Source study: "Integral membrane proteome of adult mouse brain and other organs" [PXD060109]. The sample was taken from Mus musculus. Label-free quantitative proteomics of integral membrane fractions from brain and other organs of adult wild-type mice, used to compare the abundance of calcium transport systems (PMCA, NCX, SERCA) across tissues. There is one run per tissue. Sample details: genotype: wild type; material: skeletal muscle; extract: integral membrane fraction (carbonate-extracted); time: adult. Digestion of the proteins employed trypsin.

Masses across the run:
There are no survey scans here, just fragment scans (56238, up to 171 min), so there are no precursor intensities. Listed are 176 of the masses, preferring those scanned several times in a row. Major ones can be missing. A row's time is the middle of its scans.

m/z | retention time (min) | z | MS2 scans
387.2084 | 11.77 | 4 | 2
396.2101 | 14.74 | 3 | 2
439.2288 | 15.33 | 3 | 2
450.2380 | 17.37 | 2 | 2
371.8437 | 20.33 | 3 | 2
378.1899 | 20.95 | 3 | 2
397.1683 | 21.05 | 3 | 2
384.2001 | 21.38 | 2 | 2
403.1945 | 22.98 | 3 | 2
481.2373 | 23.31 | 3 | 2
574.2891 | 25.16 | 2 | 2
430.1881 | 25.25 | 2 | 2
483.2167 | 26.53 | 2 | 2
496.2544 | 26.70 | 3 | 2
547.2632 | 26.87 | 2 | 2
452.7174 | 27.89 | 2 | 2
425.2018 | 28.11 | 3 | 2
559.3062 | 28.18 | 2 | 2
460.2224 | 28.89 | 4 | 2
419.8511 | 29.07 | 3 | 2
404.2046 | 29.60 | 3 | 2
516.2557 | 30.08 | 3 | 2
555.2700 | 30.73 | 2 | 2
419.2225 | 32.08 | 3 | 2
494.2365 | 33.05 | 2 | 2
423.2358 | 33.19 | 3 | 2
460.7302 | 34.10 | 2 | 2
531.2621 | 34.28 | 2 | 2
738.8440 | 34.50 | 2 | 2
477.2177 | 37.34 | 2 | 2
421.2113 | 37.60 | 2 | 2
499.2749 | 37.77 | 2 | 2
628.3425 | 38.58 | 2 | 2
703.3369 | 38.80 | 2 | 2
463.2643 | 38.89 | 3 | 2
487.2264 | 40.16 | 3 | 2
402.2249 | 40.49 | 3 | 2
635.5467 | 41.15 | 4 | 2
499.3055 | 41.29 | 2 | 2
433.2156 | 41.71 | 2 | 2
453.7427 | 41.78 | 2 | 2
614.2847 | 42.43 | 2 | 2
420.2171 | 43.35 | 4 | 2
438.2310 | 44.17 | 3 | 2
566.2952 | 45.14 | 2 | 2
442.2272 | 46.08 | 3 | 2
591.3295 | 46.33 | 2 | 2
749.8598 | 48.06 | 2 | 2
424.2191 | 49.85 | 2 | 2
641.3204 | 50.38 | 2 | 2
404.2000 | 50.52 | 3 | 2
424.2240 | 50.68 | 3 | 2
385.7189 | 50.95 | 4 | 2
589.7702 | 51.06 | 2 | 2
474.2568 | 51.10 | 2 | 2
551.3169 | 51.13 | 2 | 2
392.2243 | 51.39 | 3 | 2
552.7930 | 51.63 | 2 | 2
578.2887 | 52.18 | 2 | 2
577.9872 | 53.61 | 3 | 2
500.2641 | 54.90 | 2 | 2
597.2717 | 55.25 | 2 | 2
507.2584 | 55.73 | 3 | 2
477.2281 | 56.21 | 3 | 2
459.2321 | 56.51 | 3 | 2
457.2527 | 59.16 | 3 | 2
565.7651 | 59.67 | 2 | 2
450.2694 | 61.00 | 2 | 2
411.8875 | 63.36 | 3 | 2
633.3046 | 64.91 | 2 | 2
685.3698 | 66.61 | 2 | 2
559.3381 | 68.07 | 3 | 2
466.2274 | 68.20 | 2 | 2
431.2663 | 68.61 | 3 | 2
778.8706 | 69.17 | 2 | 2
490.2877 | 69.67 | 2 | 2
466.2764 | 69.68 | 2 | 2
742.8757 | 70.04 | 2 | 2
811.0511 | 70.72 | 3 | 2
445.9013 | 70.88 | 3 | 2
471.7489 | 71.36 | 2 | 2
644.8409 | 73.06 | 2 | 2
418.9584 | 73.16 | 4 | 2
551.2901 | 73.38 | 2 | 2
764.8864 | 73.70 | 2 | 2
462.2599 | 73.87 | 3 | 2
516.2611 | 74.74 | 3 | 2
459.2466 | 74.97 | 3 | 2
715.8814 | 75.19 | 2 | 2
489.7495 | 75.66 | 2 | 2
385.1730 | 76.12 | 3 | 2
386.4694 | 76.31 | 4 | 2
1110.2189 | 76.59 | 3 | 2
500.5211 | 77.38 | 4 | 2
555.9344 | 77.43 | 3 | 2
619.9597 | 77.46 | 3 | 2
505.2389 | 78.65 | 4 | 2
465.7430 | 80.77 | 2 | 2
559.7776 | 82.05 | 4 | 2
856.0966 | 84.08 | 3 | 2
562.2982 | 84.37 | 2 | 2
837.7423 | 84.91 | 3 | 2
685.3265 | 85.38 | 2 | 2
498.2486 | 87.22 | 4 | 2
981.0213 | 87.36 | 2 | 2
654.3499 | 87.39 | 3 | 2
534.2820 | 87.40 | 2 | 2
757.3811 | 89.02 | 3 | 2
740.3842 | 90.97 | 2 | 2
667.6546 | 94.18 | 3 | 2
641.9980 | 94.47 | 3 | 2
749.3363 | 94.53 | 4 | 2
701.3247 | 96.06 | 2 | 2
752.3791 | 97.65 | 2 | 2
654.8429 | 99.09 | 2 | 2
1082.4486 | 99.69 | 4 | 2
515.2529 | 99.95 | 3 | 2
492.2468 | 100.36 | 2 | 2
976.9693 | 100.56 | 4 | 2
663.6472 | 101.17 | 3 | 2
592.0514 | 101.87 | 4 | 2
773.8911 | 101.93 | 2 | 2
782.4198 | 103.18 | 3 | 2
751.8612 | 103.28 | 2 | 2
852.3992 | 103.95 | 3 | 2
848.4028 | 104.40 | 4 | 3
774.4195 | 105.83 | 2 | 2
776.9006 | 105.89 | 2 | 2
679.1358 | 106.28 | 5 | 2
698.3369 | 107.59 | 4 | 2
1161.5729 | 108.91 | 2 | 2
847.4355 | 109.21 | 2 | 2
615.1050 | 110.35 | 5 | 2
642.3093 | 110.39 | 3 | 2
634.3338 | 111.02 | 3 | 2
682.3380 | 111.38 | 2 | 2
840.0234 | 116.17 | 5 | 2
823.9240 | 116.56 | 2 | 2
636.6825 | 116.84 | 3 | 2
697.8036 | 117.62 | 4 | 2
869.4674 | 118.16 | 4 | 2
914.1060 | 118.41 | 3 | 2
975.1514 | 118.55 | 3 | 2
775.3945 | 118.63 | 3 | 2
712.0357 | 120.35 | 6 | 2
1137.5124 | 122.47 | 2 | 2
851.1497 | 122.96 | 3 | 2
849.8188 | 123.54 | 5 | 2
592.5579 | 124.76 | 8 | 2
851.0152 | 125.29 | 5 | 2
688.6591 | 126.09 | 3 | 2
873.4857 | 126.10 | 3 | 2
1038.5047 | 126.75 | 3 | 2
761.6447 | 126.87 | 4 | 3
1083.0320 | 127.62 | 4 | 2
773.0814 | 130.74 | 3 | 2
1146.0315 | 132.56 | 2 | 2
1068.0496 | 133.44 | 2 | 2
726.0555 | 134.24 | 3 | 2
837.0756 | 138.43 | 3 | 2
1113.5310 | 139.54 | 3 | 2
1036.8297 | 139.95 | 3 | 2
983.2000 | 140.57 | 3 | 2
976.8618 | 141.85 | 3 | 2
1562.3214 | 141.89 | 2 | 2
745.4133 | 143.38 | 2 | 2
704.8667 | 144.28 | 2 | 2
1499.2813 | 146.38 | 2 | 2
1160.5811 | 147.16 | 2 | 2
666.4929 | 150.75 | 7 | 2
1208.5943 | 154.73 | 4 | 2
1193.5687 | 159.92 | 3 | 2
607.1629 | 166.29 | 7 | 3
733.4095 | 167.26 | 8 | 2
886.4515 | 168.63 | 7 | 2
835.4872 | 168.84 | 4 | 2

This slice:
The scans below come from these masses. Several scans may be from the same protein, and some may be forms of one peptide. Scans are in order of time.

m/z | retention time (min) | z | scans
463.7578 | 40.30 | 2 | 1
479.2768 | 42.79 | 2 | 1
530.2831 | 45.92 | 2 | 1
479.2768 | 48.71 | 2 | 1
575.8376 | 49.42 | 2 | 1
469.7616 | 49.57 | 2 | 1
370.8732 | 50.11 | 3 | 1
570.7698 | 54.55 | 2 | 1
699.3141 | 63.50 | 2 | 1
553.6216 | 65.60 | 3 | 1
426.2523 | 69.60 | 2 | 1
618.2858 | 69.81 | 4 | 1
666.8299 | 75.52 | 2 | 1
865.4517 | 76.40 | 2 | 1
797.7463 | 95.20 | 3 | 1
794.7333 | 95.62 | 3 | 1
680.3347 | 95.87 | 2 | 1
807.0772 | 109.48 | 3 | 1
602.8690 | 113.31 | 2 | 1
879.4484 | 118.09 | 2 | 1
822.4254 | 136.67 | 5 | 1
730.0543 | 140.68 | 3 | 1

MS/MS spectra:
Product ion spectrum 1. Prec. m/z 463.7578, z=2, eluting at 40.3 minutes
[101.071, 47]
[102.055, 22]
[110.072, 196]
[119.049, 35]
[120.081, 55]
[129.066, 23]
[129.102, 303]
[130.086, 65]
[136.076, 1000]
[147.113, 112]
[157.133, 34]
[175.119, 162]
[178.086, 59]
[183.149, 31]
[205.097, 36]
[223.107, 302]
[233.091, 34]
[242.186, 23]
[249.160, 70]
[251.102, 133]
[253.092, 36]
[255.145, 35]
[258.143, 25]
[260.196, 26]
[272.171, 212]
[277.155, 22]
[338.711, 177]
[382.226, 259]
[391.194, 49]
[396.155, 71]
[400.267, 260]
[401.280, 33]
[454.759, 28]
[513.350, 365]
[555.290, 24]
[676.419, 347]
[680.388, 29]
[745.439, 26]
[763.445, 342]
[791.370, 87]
Fragment matches: 136.076 -> immonium Y | 175.119 -> y1+ | 223.107 -> a2+ | 233.091 -> b2-H2O+ | 242.186 -> int LK | 249.160 -> int YL-CO | 251.102 -> b2+ | 255.145 -> y2-NH3+ | 272.171 -> y2+ | 277.155 -> int YL | 338.711 -> y5++ | 382.226 -> y6++ | 396.155 -> b3-H2O+ | 400.267 -> y3+ | 513.350 -> y4+ | 676.419 -> y5+ | 745.439 -> y6-H2O+ | 763.445 -> y6+
Best candidate: YSYLKPR
ID confidence: 0.99
From: ATP synthase F(0) complex subunit e, mitochondrial (Atp5me, Q06185)

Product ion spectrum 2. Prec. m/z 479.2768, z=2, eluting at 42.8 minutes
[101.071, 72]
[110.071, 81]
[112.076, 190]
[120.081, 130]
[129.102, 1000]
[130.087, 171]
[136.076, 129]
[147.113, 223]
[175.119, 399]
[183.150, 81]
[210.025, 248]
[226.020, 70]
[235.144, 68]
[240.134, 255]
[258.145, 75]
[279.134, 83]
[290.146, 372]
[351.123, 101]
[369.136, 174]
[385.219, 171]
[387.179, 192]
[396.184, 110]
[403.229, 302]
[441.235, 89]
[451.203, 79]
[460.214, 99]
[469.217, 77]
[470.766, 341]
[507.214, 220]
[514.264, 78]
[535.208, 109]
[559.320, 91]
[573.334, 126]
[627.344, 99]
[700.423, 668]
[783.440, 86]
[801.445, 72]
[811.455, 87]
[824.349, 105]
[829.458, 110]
Fragment matches: 175.119 -> y1+ | 385.219 -> b3+ | 470.766 -> precursor-NH3++ | 514.264 -> b4+ | 573.334 -> y4+ | 627.344 -> b5+ | 783.440 -> b6+ | 801.445 -> y6+
Best candidate: RLDELK[Formyl]R
ID confidence: 0.90
From: ATP synthase F(0) complex subunit e, mitochondrial (Atp5me, Q06185) (or a close relative)

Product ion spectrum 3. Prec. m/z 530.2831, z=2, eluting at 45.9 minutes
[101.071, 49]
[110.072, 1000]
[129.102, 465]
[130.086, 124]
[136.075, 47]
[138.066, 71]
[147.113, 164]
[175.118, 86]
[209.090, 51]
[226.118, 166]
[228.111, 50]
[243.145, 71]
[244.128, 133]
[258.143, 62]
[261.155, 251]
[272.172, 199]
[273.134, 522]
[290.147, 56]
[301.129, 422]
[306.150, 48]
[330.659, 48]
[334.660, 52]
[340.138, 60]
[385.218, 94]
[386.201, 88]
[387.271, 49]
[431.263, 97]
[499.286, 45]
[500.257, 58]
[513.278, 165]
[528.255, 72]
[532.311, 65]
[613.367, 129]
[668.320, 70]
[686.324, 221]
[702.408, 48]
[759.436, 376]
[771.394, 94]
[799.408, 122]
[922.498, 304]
Fragment matches: 110.072 -> immonium H | 129.102 -> y1-H2O+ | 130.086 -> y1-NH3+ | 136.075 -> immonium Y | 147.113 -> y1+ | 243.145 -> y2-H2O+ | 244.128 -> y2-NH3+ | 258.143 -> y5-NH3++ | 261.155 -> y2+ | 273.134 -> a2+ | 301.129 -> b2+ | 306.150 -> b6-H2O++ | 334.660 -> b7-H2O++ | 340.138 -> b3-H2O+ | 386.201 -> int TGLN | 431.263 -> y4+ | 500.257 -> a5+ | 528.255 -> b5+ | 532.311 -> y5+ | 668.320 -> b7-H2O+ | 686.324 -> b7+ | 702.408 -> y7+ | 759.436 -> y8+ | 799.408 -> b8+ | 922.498 -> y9+
Best candidate: HYGGLTGLNK
ID confidence: 0.99
From: Phosphoglycerate mutase 2 (Pgam2, O70250) (or a close relative)

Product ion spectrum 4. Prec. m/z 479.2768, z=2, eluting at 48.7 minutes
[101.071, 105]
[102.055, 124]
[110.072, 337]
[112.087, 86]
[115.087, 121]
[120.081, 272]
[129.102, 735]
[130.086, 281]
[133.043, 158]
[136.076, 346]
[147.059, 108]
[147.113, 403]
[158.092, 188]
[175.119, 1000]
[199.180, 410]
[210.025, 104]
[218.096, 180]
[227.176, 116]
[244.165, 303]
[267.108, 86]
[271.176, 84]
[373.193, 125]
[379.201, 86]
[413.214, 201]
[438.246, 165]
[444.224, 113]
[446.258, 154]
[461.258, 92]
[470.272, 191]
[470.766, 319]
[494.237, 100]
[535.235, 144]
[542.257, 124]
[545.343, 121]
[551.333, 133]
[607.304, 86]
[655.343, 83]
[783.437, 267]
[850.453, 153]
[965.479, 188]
Fragment matches: 102.055 -> immonium E | 112.087 -> immonium R-NH3 | 158.092 -> y1-NH3+ | 175.119 -> y1+ | 413.214 -> b3+ | 470.272 -> precursor-H2O++ | 470.766 -> precursor-NH3++ | 542.257 -> b4+ | 545.343 -> y4+ | 655.343 -> b5+ | 783.437 -> b6+
Best candidate: [Formyl]-RLDELKR
ID confidence: 0.40
Other possibilities: something else (0.60)
From: ATP synthase F(0) complex subunit e, mitochondrial (Atp5me, Q06185) (or a close relative), if the peptide is right

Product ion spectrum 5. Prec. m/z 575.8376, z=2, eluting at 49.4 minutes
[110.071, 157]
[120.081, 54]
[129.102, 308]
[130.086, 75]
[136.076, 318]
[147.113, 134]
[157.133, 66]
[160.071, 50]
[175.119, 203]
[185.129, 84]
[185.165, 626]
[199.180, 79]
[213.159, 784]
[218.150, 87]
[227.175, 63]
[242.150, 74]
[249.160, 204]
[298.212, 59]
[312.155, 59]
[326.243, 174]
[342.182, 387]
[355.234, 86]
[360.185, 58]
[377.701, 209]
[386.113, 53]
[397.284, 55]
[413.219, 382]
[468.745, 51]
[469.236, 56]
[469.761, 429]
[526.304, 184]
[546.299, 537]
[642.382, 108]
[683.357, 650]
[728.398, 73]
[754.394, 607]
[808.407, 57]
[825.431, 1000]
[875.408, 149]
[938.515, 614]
Fragment matches: 110.071 -> immonium H | 157.133 -> int IA-CO | 175.119 -> y1+ | 185.129 -> int IA | 185.165 -> a2+ | 199.180 -> int LI-CO | 213.159 -> b2+ | 227.175 -> int LI | 298.212 -> int LIA | 326.243 -> b3+ | 342.182 -> y6++ | 377.701 -> y7++ | 397.284 -> b4+ | 413.219 -> y8++ | 469.761 -> y9++ | 526.304 -> y10++ | 546.299 -> y5+ | 683.357 -> y6+ | 754.394 -> y7+ | 808.407 -> y8-NH3+ | 825.431 -> y8+ | 938.515 -> y9+
Best candidate: VLIAAHGNSLR
ID confidence: 0.99
From: Phosphoglycerate mutase 2 (Pgam2, O70250) (or a close relative)

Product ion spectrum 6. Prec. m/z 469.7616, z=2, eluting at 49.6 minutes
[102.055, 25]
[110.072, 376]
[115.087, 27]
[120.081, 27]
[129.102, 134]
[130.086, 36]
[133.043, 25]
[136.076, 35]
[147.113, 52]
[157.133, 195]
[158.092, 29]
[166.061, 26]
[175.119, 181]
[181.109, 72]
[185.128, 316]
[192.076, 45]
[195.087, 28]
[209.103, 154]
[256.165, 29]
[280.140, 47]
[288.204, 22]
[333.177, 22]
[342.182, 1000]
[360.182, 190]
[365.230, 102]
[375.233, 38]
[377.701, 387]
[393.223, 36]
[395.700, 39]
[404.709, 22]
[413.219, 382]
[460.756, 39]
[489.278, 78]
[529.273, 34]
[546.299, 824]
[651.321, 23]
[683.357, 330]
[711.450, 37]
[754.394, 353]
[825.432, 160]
Against scan 5, the neutral mass is about 212.15 Da lighter. Recurring here: scan 5's y1+, y5+, y6+, y6++, y7+, y7++, y8+ and y8++. Shifted by that mass: that scan's b4+ to 185.128 (b2+ here).
Fragment matches: 110.072 -> immonium H | 157.133 -> a2+ | 158.092 -> y1-NH3+ | 175.119 -> y1+ | 181.109 -> int AH-CO | 185.128 -> b2+ | 195.087 -> int HG | 209.103 -> int AH | 256.165 -> b3+ | 280.140 -> int AAH | 288.204 -> y2+ | 333.177 -> y6-H2O++ | 342.182 -> y6++ | 365.230 -> a4+ | 375.233 -> y3+ | 377.701 -> y7++ | 393.223 -> b4+ | 404.709 -> y8-NH3++ | 413.219 -> y8++ | 460.756 -> precursor-H2O++ | 489.278 -> y4+ | 529.273 -> y5-NH3+ | 546.299 -> y5+ | 651.321 -> b7+ | 683.357 -> y6+ | 754.394 -> y7+ | 825.432 -> y8+
Best candidate: IAAHGNSLR
ID confidence: 0.99
From: Phosphoglycerate mutase 2 (Pgam2, O70250) (or a close relative)

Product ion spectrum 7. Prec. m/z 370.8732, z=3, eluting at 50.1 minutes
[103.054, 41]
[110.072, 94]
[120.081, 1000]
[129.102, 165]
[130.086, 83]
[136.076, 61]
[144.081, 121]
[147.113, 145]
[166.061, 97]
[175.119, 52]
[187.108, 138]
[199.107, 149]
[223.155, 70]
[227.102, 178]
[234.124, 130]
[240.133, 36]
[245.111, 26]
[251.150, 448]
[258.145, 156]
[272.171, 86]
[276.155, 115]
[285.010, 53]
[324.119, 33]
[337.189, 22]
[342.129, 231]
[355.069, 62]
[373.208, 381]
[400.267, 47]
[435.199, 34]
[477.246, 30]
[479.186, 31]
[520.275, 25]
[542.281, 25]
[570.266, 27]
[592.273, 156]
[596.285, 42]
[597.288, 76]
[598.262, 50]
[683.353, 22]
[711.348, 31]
Fragment matches: 136.076 -> immonium Y | 175.119 -> y1+ | 272.171 -> y2+ | 400.267 -> y3+ | 435.199 -> b3+ | 570.266 -> a4+ | 598.262 -> b4+ | 683.353 -> a5+ | 711.348 -> b5+
Best candidate: RYS[Formyl]YLKPR
ID confidence: 0.25
Other possibilities: [Formyl]-RYSYLKPR (0.05); something else (0.70)
The peaks do not settle the modification site.
From: ATP synthase F(0) complex subunit e, mitochondrial (Atp5me, Q06185), if the peptide is right

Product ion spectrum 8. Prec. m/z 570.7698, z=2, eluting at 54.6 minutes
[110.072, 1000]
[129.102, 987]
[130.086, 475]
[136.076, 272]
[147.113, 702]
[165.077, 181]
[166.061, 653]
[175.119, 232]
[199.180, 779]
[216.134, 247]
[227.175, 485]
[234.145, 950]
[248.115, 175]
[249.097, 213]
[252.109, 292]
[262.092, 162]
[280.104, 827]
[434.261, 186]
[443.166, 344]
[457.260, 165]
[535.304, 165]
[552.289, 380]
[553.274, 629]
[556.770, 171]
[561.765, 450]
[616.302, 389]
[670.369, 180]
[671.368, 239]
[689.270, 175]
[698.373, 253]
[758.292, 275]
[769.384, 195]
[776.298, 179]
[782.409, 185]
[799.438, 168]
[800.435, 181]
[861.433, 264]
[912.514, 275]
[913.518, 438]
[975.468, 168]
Fragment matches: 110.072 -> immonium H | 129.102 -> y1-H2O+ | 130.086 -> y1-NH3+ | 136.076 -> immonium Y | 147.113 -> y1+ | 166.061 -> b1+ | 216.134 -> y2-H2O+ | 234.145 -> y2+ | 252.109 -> a2+ | 262.092 -> b2-H2O+ | 280.104 -> b2+ | 434.261 -> y4+ | 443.166 -> b3+ | 535.304 -> y5+ | 561.765 -> precursor-H2O++ | 689.270 -> b5-H2O+ | 698.373 -> y6+ | 776.298 -> b6-H2O+ | 861.433 -> y7+ | 975.468 -> y8+
Best candidate: [Formyl]-HNYYTSISK
ID confidence: 0.90
From: Phosphoglycerate mutase 2 (Pgam2, O70250)

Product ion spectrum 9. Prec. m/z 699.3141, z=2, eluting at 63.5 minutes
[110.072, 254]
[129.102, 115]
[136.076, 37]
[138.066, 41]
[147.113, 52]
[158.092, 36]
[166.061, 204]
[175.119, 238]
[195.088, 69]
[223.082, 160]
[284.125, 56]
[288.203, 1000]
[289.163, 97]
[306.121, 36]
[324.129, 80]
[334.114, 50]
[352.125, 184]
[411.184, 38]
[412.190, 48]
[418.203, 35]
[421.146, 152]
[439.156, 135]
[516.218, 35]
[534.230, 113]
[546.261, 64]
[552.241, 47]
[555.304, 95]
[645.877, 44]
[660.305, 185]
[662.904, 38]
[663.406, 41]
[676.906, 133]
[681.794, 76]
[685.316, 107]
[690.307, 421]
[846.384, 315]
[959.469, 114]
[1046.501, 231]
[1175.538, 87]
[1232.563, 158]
Fragment matches: 110.072 -> immonium H | 138.066 -> a1+ | 158.092 -> y1-NH3+ | 166.061 -> b1+ | 175.119 -> y1+ | 195.088 -> a2+ | 223.082 -> b2+ | 289.163 -> y2+ | 324.129 -> a3+ | 334.114 -> b3-H2O+ | 352.125 -> b3+ | 418.203 -> y3+ | 421.146 -> b4-H2O+ | 439.156 -> b4+ | 534.230 -> b5-H2O+ | 546.261 -> y4+ | 552.241 -> b5+ | 660.305 -> y5+ | 690.307 -> precursor-H2O++ | 846.384 -> y6+ | 959.469 -> y7+ | 1046.501 -> y8+ | 1175.538 -> y9+ | 1232.563 -> y10+
Best candidate: [Formyl]-HGESLWNQENR
ID confidence: 0.90
From: Phosphoglycerate mutase 2 (Pgam2, O70250)

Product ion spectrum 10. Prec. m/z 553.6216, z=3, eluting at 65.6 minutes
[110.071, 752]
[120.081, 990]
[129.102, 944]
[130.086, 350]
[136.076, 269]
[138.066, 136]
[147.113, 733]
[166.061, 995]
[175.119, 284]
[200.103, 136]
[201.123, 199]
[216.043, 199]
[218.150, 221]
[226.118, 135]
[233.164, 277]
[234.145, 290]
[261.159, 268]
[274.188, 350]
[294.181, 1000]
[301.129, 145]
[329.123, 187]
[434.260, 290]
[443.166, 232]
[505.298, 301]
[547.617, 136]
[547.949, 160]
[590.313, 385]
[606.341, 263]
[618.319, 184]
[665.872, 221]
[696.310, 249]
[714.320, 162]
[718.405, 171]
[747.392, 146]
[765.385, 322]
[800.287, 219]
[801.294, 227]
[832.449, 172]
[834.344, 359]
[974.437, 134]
Fragment matches: 110.071 -> immonium H | 129.102 -> y1-H2O+ | 130.086 -> y1-NH3+ | 136.076 -> immonium Y | 138.066 -> a1+ | 147.113 -> y1+ | 166.061 -> b1+ | 201.123 -> y2-NH3+ | 218.150 -> y2+ | 301.129 -> a2+ | 329.123 -> b2+ | 443.166 -> b4+ | 547.617 -> precursor-H2O+++ | 547.949 -> precursor-NH3+++ | 590.313 -> y6+ | 665.872 -> y14++ | 696.310 -> b7-H2O+ | 714.320 -> b7+ | 718.405 -> y7+ | 747.392 -> y15++ | 832.449 -> y8+
Best candidate: [Formyl]-HYGGLTGLNKAETAAK
ID confidence: 0.90
From: Phosphoglycerate mutase 2 (Pgam2, O70250) (or a close relative)

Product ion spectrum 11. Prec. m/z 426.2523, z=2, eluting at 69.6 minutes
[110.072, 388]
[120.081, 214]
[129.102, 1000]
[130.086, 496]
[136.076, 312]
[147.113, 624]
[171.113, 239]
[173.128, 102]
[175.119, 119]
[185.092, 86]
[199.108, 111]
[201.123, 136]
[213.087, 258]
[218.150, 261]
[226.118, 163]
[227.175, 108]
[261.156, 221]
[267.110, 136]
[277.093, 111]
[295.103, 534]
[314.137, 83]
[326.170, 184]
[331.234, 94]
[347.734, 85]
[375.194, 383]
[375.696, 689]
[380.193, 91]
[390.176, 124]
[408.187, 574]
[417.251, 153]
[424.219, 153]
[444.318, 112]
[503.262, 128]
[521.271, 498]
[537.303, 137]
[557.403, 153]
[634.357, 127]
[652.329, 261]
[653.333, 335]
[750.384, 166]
Fragment matches: 110.072 -> immonium H | 129.102 -> y1-H2O+ | 130.086 -> y1-NH3+ | 147.113 -> y1+ | 201.123 -> y2-NH3+ | 218.150 -> y2+ | 227.175 -> int LL | 267.110 -> a2+ | 277.093 -> b2-H2O+ | 295.103 -> b2+ | 331.234 -> y3+ | 347.734 -> y6++ | 380.193 -> a3+ | 390.176 -> b3-H2O+ | 408.187 -> b3+ | 417.251 -> precursor-H2O++ | 444.318 -> y4+ | 503.262 -> b4-H2O+ | 521.271 -> b4+ | 557.403 -> y5+ | 634.357 -> b5+
Best candidate: [Formyl]-EHLLLAK
ID confidence: 0.85
Other possibilities: something else (0.15)
From: Elongation factor Tu, mitochondrial (Tufm, Q8BFR5)

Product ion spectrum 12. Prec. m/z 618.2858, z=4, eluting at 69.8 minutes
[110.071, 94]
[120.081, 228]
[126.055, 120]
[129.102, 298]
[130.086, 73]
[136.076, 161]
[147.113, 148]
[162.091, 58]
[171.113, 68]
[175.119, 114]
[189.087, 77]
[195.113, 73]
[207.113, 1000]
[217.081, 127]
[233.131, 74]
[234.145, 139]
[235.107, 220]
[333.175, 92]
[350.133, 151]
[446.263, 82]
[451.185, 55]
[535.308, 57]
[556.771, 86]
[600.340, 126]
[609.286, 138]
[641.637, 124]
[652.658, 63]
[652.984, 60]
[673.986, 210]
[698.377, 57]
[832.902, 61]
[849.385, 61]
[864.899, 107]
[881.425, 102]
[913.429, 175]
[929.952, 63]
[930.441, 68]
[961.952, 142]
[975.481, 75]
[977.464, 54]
Against scan 8, the neutral mass is about 1329.59 Da heavier. Shared peaks include scan 8's y1+, y2+, y5+, y6+ and y8+.
Fragment matches: 110.071 -> immonium H | 120.081 -> immonium F | 129.102 -> y1-H2O+ | 130.086 -> y1-NH3+ | 136.076 -> immonium Y | 147.113 -> y1+ | 189.087 -> int TS | 195.113 -> int PP | 207.113 -> a2+ | 217.081 -> int DT | 234.145 -> y2+ | 235.107 -> b2+ | 350.133 -> b3+ | 451.185 -> b4+ | 535.308 -> y5+ | 556.771 -> y9++ | 609.286 -> y15+++ | 641.637 -> y16+++ | 673.986 -> y17+++ | 698.377 -> y6+ | 832.902 -> y14-CH4SO++ | 864.899 -> y14++ | 881.425 -> y15-CH4SO++ | 913.429 -> y15++ | 929.952 -> y16-CH4SO++ | 961.952 -> y16++ | 975.481 -> y8+
Best candidate: SFDTPPPPM[Oxidation]DEKHNYYTSISK
ID confidence: 0.99
From: Phosphoglycerate mutase 2 (Pgam2, O70250)

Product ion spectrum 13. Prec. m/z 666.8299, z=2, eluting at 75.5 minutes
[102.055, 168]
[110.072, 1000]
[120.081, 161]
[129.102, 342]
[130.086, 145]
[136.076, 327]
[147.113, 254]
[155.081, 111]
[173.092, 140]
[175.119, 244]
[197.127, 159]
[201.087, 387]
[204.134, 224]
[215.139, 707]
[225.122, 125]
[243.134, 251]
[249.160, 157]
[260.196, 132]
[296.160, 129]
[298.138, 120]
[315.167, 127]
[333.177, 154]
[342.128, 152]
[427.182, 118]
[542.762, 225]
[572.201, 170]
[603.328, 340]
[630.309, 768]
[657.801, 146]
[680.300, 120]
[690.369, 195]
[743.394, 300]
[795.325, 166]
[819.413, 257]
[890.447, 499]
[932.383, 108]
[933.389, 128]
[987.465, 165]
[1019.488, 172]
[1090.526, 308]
Fragment matches: 102.055 -> a1+ | 129.102 -> y1-H2O+ | 130.086 -> y1-NH3+ | 147.113 -> y1+ | 215.139 -> a2+ | 225.122 -> b2-H2O+ | 243.134 -> b2+ | 260.196 -> y2+ | 296.160 -> b3-H2O+ | 690.369 -> y6+ | 819.413 -> y7+ | 890.447 -> y8+ | 1019.488 -> y9+ | 1090.526 -> y10+
Best candidate: ELAEAQ[Deamidated]DDSILK
ID confidence: 0.99
From: ATP synthase F(0) complex subunit e, mitochondrial (Atp5me, Q06185)

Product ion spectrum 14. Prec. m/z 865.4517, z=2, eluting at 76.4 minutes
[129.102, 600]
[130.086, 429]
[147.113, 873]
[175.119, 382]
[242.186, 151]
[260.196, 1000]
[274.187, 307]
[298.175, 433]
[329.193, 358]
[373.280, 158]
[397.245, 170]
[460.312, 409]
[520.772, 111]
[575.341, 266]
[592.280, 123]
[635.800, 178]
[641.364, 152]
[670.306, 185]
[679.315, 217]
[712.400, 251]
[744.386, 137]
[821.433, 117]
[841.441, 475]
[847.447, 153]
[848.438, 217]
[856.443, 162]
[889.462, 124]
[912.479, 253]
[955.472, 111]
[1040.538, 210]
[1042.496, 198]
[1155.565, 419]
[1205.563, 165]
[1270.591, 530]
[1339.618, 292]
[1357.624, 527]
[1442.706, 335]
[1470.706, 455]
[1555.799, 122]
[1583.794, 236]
Fragment matches: 129.102 -> y1-H2O+ | 130.086 -> y1-NH3+ | 147.113 -> y1+ | 242.186 -> y2-H2O+ | 260.196 -> y2+ | 373.280 -> y3+ | 460.312 -> y4+ | 520.772 -> b9++ | 575.341 -> y5+ | 635.800 -> b11++ | 641.364 -> b5+ | 670.306 -> b12-H2O++ | 679.315 -> b12++ | 712.400 -> b6+ | 744.386 -> y13++ | 841.441 -> b7+ | 856.443 -> precursor-H2O++ | 889.462 -> y8+ | 912.479 -> b8+ | 1040.538 -> b9+ | 1155.565 -> b10+ | 1270.591 -> b11+ | 1339.618 -> b12-H2O+ | 1357.624 -> b12+ | 1442.706 -> a13+ | 1470.706 -> b13+ | 1555.799 -> a14+ | 1583.794 -> b14+
Best candidate: IERELAEAQDDSILK
ID confidence: 0.99
From: ATP synthase F(0) complex subunit e, mitochondrial (Atp5me, Q06185)

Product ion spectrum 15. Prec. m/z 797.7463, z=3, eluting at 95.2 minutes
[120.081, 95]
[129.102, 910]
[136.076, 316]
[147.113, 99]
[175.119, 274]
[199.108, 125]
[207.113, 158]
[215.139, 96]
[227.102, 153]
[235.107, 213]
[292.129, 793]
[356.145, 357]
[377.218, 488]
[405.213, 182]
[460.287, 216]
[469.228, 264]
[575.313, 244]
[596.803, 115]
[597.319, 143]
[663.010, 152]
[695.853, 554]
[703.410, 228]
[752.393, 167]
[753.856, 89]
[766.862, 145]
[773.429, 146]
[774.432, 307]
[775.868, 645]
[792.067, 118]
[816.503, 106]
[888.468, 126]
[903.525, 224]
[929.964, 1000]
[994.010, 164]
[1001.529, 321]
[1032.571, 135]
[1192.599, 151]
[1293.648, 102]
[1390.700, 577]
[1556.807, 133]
Fragment matches: 136.076 -> immonium Y | 175.119 -> y1+ | 199.108 -> int PT | 207.113 -> a2+ | 215.139 -> int TI | 227.102 -> int PE | 235.107 -> b2+ | 292.129 -> b3+ | 356.145 -> int PEE | 377.218 -> a4+ | 405.213 -> b4+ | 460.287 -> y4+ | 469.228 -> int PEEL | 575.313 -> y5+ | 596.803 -> y10++ | 695.853 -> y12++ | 703.410 -> y6+ | 752.393 -> y13++ | 792.067 -> precursor-NH3+++ | 903.525 -> y8+ | 929.964 -> y16++ | 994.010 -> y17++ | 1001.529 -> b9+ | 1032.571 -> y9+ | 1192.599 -> y10+ | 1293.648 -> y11+ | 1390.700 -> y12+
Best candidate: YAGLKPEELPTC[Carbamidomethyl]ESLKDTIAR
ID confidence: 0.99
From: Phosphoglycerate mutase 2 (Pgam2, O70250)

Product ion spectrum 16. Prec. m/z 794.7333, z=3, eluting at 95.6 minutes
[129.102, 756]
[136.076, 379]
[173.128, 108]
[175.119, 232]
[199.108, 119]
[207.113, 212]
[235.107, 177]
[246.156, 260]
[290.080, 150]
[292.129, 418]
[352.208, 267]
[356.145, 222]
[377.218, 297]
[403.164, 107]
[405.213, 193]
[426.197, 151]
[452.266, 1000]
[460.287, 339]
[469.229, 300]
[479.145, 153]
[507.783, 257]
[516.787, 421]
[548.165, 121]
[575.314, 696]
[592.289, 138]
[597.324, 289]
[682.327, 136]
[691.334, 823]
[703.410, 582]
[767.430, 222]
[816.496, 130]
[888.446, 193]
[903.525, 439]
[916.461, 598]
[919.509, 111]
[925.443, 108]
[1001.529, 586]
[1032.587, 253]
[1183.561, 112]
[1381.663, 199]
Relative to scan 15, the neutral mass is about 9.04 Da lighter. Recurring here: that scan's b3+, b4+, b9+, y1+, y4+, y5+, y6+ and y8+. Shifted by that mass, divided by the ion's charge: scan 15's y10+ to 1183.561, y10++ to 592.289, y12+ to 1381.663, y12++ to 691.334, y16++ to 925.443.
Fragment matches: 136.076 -> immonium Y | 175.119 -> y1+ | 199.108 -> int PT | 207.113 -> a2+ | 235.107 -> b2+ | 246.156 -> y2+ | 292.129 -> b3+ | 352.208 -> y6++ | 356.145 -> int PEE | 377.218 -> a4+ | 405.213 -> b4+ | 452.266 -> y8++ | 460.287 -> y4+ | 469.229 -> int PEEL | 479.145 -> int PTC[Trioxidation]E | 507.783 -> y9-H2O++ | 516.787 -> y9++ | 575.314 -> y5+ | 592.289 -> y10++ | 682.327 -> y12-H2O++ | 691.334 -> y12++ | 703.410 -> y6+ | 816.496 -> y7+ | 888.446 -> b8+ | 903.525 -> y8+ | 925.443 -> y16++ | 1001.529 -> b9+ | 1183.561 -> y10+ | 1381.663 -> y12+
Best candidate: YAGLKPEELPTC[Trioxidation]ESLKDTIAR
ID confidence: 0.90
From: Phosphoglycerate mutase 2 (Pgam2, O70250)

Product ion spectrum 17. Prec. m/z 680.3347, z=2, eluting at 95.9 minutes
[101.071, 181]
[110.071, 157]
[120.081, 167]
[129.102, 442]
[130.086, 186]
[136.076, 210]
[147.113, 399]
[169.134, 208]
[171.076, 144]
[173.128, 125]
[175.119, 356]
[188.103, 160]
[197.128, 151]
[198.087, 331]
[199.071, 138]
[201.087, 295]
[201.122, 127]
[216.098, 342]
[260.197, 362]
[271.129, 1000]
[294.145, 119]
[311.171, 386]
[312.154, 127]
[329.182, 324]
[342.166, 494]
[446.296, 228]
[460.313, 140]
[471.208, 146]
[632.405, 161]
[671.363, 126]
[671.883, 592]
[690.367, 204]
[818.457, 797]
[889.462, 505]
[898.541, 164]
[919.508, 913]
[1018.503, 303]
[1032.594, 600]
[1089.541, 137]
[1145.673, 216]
Against scan 13, the neutral mass is about 27.01 Da heavier. Recurring here: scan 13's y1+, y2+ and y6+.
Fragment matches: 101.071 -> immonium Q | 129.102 -> y1-H2O+ | 130.086 -> y1-NH3+ | 147.113 -> y1+ | 260.197 -> y2+ | 271.129 -> b2+ | 342.166 -> b3+ | 460.313 -> y4+ | 471.208 -> b4+ | 690.367 -> y6+ | 889.462 -> y8+ | 1018.503 -> y9+ | 1089.541 -> y10+
Best candidate: [Formyl]-ELAEAQDDSILK
ID confidence: 0.90
From: ATP synthase F(0) complex subunit e, mitochondrial (Atp5me, Q06185)

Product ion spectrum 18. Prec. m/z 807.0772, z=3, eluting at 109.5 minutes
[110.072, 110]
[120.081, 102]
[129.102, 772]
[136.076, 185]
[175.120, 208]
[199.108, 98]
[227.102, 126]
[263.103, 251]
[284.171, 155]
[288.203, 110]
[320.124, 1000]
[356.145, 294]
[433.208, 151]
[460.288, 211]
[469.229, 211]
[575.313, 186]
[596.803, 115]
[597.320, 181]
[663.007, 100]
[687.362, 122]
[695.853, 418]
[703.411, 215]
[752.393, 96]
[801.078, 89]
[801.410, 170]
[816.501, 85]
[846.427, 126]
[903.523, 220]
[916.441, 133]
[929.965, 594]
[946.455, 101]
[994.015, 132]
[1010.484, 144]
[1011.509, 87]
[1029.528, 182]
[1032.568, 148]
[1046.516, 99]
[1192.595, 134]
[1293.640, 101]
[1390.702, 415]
Relative to scan 15, the neutral mass is about 27.99 Da heavier. The peaks in common include scan 15's y10+, y10++, y11+, y12+, y12++, y13++, y16++ and y17++. Shifted by that mass: that scan's b2+ to 263.103, b3+ to 320.124, b4+ to 433.208, b9+ to 1029.528.
Fragment matches: 136.076 -> immonium Y | 175.120 -> y1+ | 199.108 -> int PT | 227.102 -> int PE | 263.103 -> b2+ | 320.124 -> b3+ | 356.145 -> int PEE | 433.208 -> b4+ | 460.288 -> y4+ | 469.229 -> int PEEL | 575.313 -> y5+ | 596.803 -> y10++ | 695.853 -> y12++ | 703.411 -> y6+ | 752.393 -> y13++ | 801.078 -> precursor-H2O+++ | 801.410 -> precursor-NH3+++ | 816.501 -> y7+ | 903.523 -> y8+ | 916.441 -> b8+ | 929.965 -> y16++ | 994.015 -> y17++ | 1011.509 -> b9-H2O+ | 1029.528 -> b9+ | 1032.568 -> y9+ | 1192.595 -> y10+ | 1293.640 -> y11+ | 1390.702 -> y12+
Best candidate: [Formyl]-YAGLKPEELPTC[Carbamidomethyl]ESLKDTIAR
ID confidence: 0.90
From: Phosphoglycerate mutase 2 (Pgam2, O70250)

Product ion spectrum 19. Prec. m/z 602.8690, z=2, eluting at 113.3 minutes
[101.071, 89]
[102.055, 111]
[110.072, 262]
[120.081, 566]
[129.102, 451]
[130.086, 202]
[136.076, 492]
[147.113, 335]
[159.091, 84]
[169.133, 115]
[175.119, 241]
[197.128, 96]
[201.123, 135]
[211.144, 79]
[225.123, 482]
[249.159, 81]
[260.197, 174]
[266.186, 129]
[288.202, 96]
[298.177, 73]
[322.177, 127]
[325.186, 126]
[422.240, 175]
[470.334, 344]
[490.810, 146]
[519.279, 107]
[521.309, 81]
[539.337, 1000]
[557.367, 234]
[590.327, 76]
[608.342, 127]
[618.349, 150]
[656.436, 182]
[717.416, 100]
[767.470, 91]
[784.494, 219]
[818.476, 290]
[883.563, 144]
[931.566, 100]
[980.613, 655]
Fragment matches: 101.071 -> immonium Q | 129.102 -> y1-H2O+ | 130.086 -> y1-NH3+ | 147.113 -> y1+ | 197.128 -> a2+ | 211.144 -> int PL | 225.123 -> b2+ | 260.197 -> y2+ | 298.177 -> int SPL | 322.177 -> b3+ | 325.186 -> int PVQ | 422.240 -> int PPVQ | 470.334 -> y4+ | 490.810 -> y9++ | 521.309 -> int PPVQV | 539.337 -> y10++ | 557.367 -> y5+ | 608.342 -> int PPVQVS | 656.436 -> y6+ | 767.470 -> y7-NH3+ | 784.494 -> y7+ | 883.563 -> y8+ | 980.613 -> y9+
Best candidate: [Formyl]-VPPVQVSPLIK
ID confidence: 0.80
Other possibilities: something else (0.20)
From: ATP synthase F(0) complex subunit e, mitochondrial (Atp5me, Q06185), if the peptide is right

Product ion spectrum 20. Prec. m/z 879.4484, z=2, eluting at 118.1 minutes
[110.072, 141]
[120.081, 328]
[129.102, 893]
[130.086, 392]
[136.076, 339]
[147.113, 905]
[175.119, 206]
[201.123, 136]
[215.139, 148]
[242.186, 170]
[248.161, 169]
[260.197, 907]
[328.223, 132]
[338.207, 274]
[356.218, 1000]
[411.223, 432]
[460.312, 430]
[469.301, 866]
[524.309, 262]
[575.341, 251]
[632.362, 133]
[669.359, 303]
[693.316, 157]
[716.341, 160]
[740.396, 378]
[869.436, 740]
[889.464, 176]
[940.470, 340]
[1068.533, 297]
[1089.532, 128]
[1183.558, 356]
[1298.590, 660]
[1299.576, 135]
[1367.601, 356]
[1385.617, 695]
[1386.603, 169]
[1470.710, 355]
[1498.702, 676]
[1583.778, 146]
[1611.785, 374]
Relative to scan 14, this peptide measures about 27.99 Da heavier. Shared peaks include that scan's y1+, y2+, y4+, y5+ and y8+. Moved by the same mass: scan 14's b5+ to 669.359, b6+ to 740.396, b7+ to 869.436, b8+ to 940.470, b9+ to 1068.533.
Fragment matches: 129.102 -> y1-H2O+ | 130.086 -> y1-NH3+ | 147.113 -> y1+ | 201.123 -> int SI | 242.186 -> y2-H2O+ | 260.197 -> y2+ | 460.312 -> y4+ | 575.341 -> y5+ | 669.359 -> b5+ | 693.316 -> b12++ | 740.396 -> b6+ | 869.436 -> b7+ | 889.464 -> y8+ | 940.470 -> b8+ | 1068.533 -> b9+ | 1089.532 -> y10+ | 1183.558 -> b10+ | 1298.590 -> b11+ | 1367.601 -> b12-H2O+ | 1385.617 -> b12+ | 1470.710 -> a13+ | 1498.702 -> b13+ | 1611.785 -> b14+
Best candidate: [Formyl]-IERELAEAQDDSILK
ID confidence: 0.50
Other possibilities: something else (0.50)
From: ATP synthase F(0) complex subunit e, mitochondrial (Atp5me, Q06185), if the peptide is right

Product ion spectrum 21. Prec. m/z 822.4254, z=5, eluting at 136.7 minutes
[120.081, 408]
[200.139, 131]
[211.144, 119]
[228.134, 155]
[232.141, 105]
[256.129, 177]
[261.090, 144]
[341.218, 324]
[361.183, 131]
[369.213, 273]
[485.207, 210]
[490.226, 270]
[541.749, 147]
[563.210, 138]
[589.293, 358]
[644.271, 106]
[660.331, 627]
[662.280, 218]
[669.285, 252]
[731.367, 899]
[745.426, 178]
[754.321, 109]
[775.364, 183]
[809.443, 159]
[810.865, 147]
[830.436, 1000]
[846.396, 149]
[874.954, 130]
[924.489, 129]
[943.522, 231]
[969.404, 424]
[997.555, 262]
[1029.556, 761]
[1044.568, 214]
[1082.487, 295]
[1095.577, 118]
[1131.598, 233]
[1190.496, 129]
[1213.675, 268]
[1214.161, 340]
Fragment matches: 256.129 -> int PTG | 341.218 -> int LNL | 369.213 -> int LPTG | 485.207 -> b9++ | 541.749 -> b10++ | 809.443 -> y21+++ | 874.954 -> y14++ | 924.489 -> y15++ | 969.404 -> b9+ | 997.555 -> y17-CH4SO++ | 1029.556 -> y17++ | 1082.487 -> b10+
Best candidate: HLEGMSDQAIMELNLPTGIPIVYELDQNLKPTKPM[Oxidation]R
ID confidence: 0.60
Other possibilities: something else (0.40)
From: Phosphoglycerate mutase 2 (Pgam2, O70250), if the peptide is right

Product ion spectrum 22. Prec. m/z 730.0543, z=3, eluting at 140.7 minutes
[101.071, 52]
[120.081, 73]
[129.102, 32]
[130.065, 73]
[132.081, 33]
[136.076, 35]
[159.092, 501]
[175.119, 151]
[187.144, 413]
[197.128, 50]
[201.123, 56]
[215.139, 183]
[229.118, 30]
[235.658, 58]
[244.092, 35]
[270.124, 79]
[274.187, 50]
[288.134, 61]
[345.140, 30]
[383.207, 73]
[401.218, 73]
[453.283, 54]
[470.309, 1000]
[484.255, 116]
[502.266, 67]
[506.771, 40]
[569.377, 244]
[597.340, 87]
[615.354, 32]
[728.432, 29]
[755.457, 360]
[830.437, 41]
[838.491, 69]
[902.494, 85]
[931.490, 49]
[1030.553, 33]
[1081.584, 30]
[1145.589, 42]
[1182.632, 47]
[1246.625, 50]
Fragment matches: 101.071 -> immonium Q | 159.092 -> immonium W | 175.119 -> y1+ | 187.144 -> a2+ | 197.128 -> b2-H2O+ | 201.123 -> int VT | 215.139 -> b2+ | 229.118 -> int LD | 235.658 -> y4++ | 244.092 -> int DQ | 270.124 -> int WT-H2O | 274.187 -> y2+ | 288.134 -> int WT | 345.140 -> int TDQ | 383.207 -> b3-H2O+ | 401.218 -> b3+ | 453.283 -> y4-NH3+ | 470.309 -> y4+ | 484.255 -> b4-H2O+ | 502.266 -> b4+ | 569.377 -> y5+ | 597.340 -> b5-H2O+ | 615.354 -> b5+ | 728.432 -> b6+ | 755.457 -> y6+ | 838.491 -> y7-CH4SO+ | 902.494 -> y7+ | 1030.553 -> y8+ | 1081.584 -> y9-CH4SO+ | 1182.632 -> y10-CH4SO+ | 1246.625 -> y10+
Best candidate: TLWTILDVTDQM[Oxidation]WVPVVR
ID confidence: 0.99
From: Phosphoglycerate mutase 2 (Pgam2, O70250)

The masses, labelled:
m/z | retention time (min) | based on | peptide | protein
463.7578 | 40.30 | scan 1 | YSYLKPR | Atp5me
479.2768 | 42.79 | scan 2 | RLDELK[Formyl]R | Atp5me (or a close relative)
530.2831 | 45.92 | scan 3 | HYGGLTGLNK | Pgam2 (or a close relative)
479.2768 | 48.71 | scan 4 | [Formyl]-RLDELKR (only a guess) | Atp5me (or a close relative), if the peptide is right
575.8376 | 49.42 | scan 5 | VLIAAHGNSLR | Pgam2 (or a close relative)
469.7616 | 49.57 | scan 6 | IAAHGNSLR | Pgam2 (or a close relative)
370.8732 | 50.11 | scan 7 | RYS[Formyl]YLKPR (only a guess) | Atp5me, if the peptide is right
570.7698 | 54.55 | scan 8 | [Formyl]-HNYYTSISK | Pgam2
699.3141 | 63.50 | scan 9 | [Formyl]-HGESLWNQENR | Pgam2
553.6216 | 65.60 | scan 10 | [Formyl]-HYGGLTGLNKAETAAK | Pgam2 (or a close relative)
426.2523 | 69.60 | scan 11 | [Formyl]-EHLLLAK | Tufm
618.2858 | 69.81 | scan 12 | SFDTPPPPM[Oxidation]DEKHNYYTSISK | Pgam2
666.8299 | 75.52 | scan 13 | ELAEAQ[Deamidated]DDSILK | Atp5me
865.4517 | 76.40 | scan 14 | IERELAEAQDDSILK | Atp5me
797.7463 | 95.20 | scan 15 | YAGLKPEELPTC[Carbamidomethyl]ESLKDTIAR | Pgam2
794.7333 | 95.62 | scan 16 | YAGLKPEELPTC[Trioxidation]ESLKDTIAR | Pgam2
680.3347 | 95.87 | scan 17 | [Formyl]-ELAEAQDDSILK | Atp5me
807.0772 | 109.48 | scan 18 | [Formyl]-YAGLKPEELPTC[Carbamidomethyl]ESLKDTIAR | Pgam2
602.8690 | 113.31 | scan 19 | [Formyl]-VPPVQVSPLIK (uncertain) | Atp5me, if the peptide is right
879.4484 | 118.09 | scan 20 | [Formyl]-IERELAEAQDDSILK (uncertain) | Atp5me, if the peptide is right
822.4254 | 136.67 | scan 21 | HLEGMSDQAIMELNLPTGIPIVYELDQNLKPTKPM[Oxidation]R (uncertain) | Pgam2, if the peptide is right
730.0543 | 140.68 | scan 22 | TLWTILDVTDQM[Oxidation]WVPVVR | Pgam2

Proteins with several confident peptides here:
- Scans 1, 2, 13, 14 and 17: 4 peptides of ATP synthase F(0) complex subunit e, mitochondrial (Atp5me, Q06185). These scans cover residues 30-36 and 50-71 of its 71 residues. 1 of the peptides could also come from a close relative. Scans 4, 7, 19 and 20 may belong here too.
- Scans 3, 5, 6, 8, 9, 10, 12, 15, 16, 18 and 22: 9 peptides of Phosphoglycerate mutase 2 (Pgam2, O70250). These scans cover residues 11-21, 66-83, 91-106, 118-138, 142-162 and 181-191 of its 253 residues. 4 of the peptides could also come from a close relative. Scan 21 may belong here too.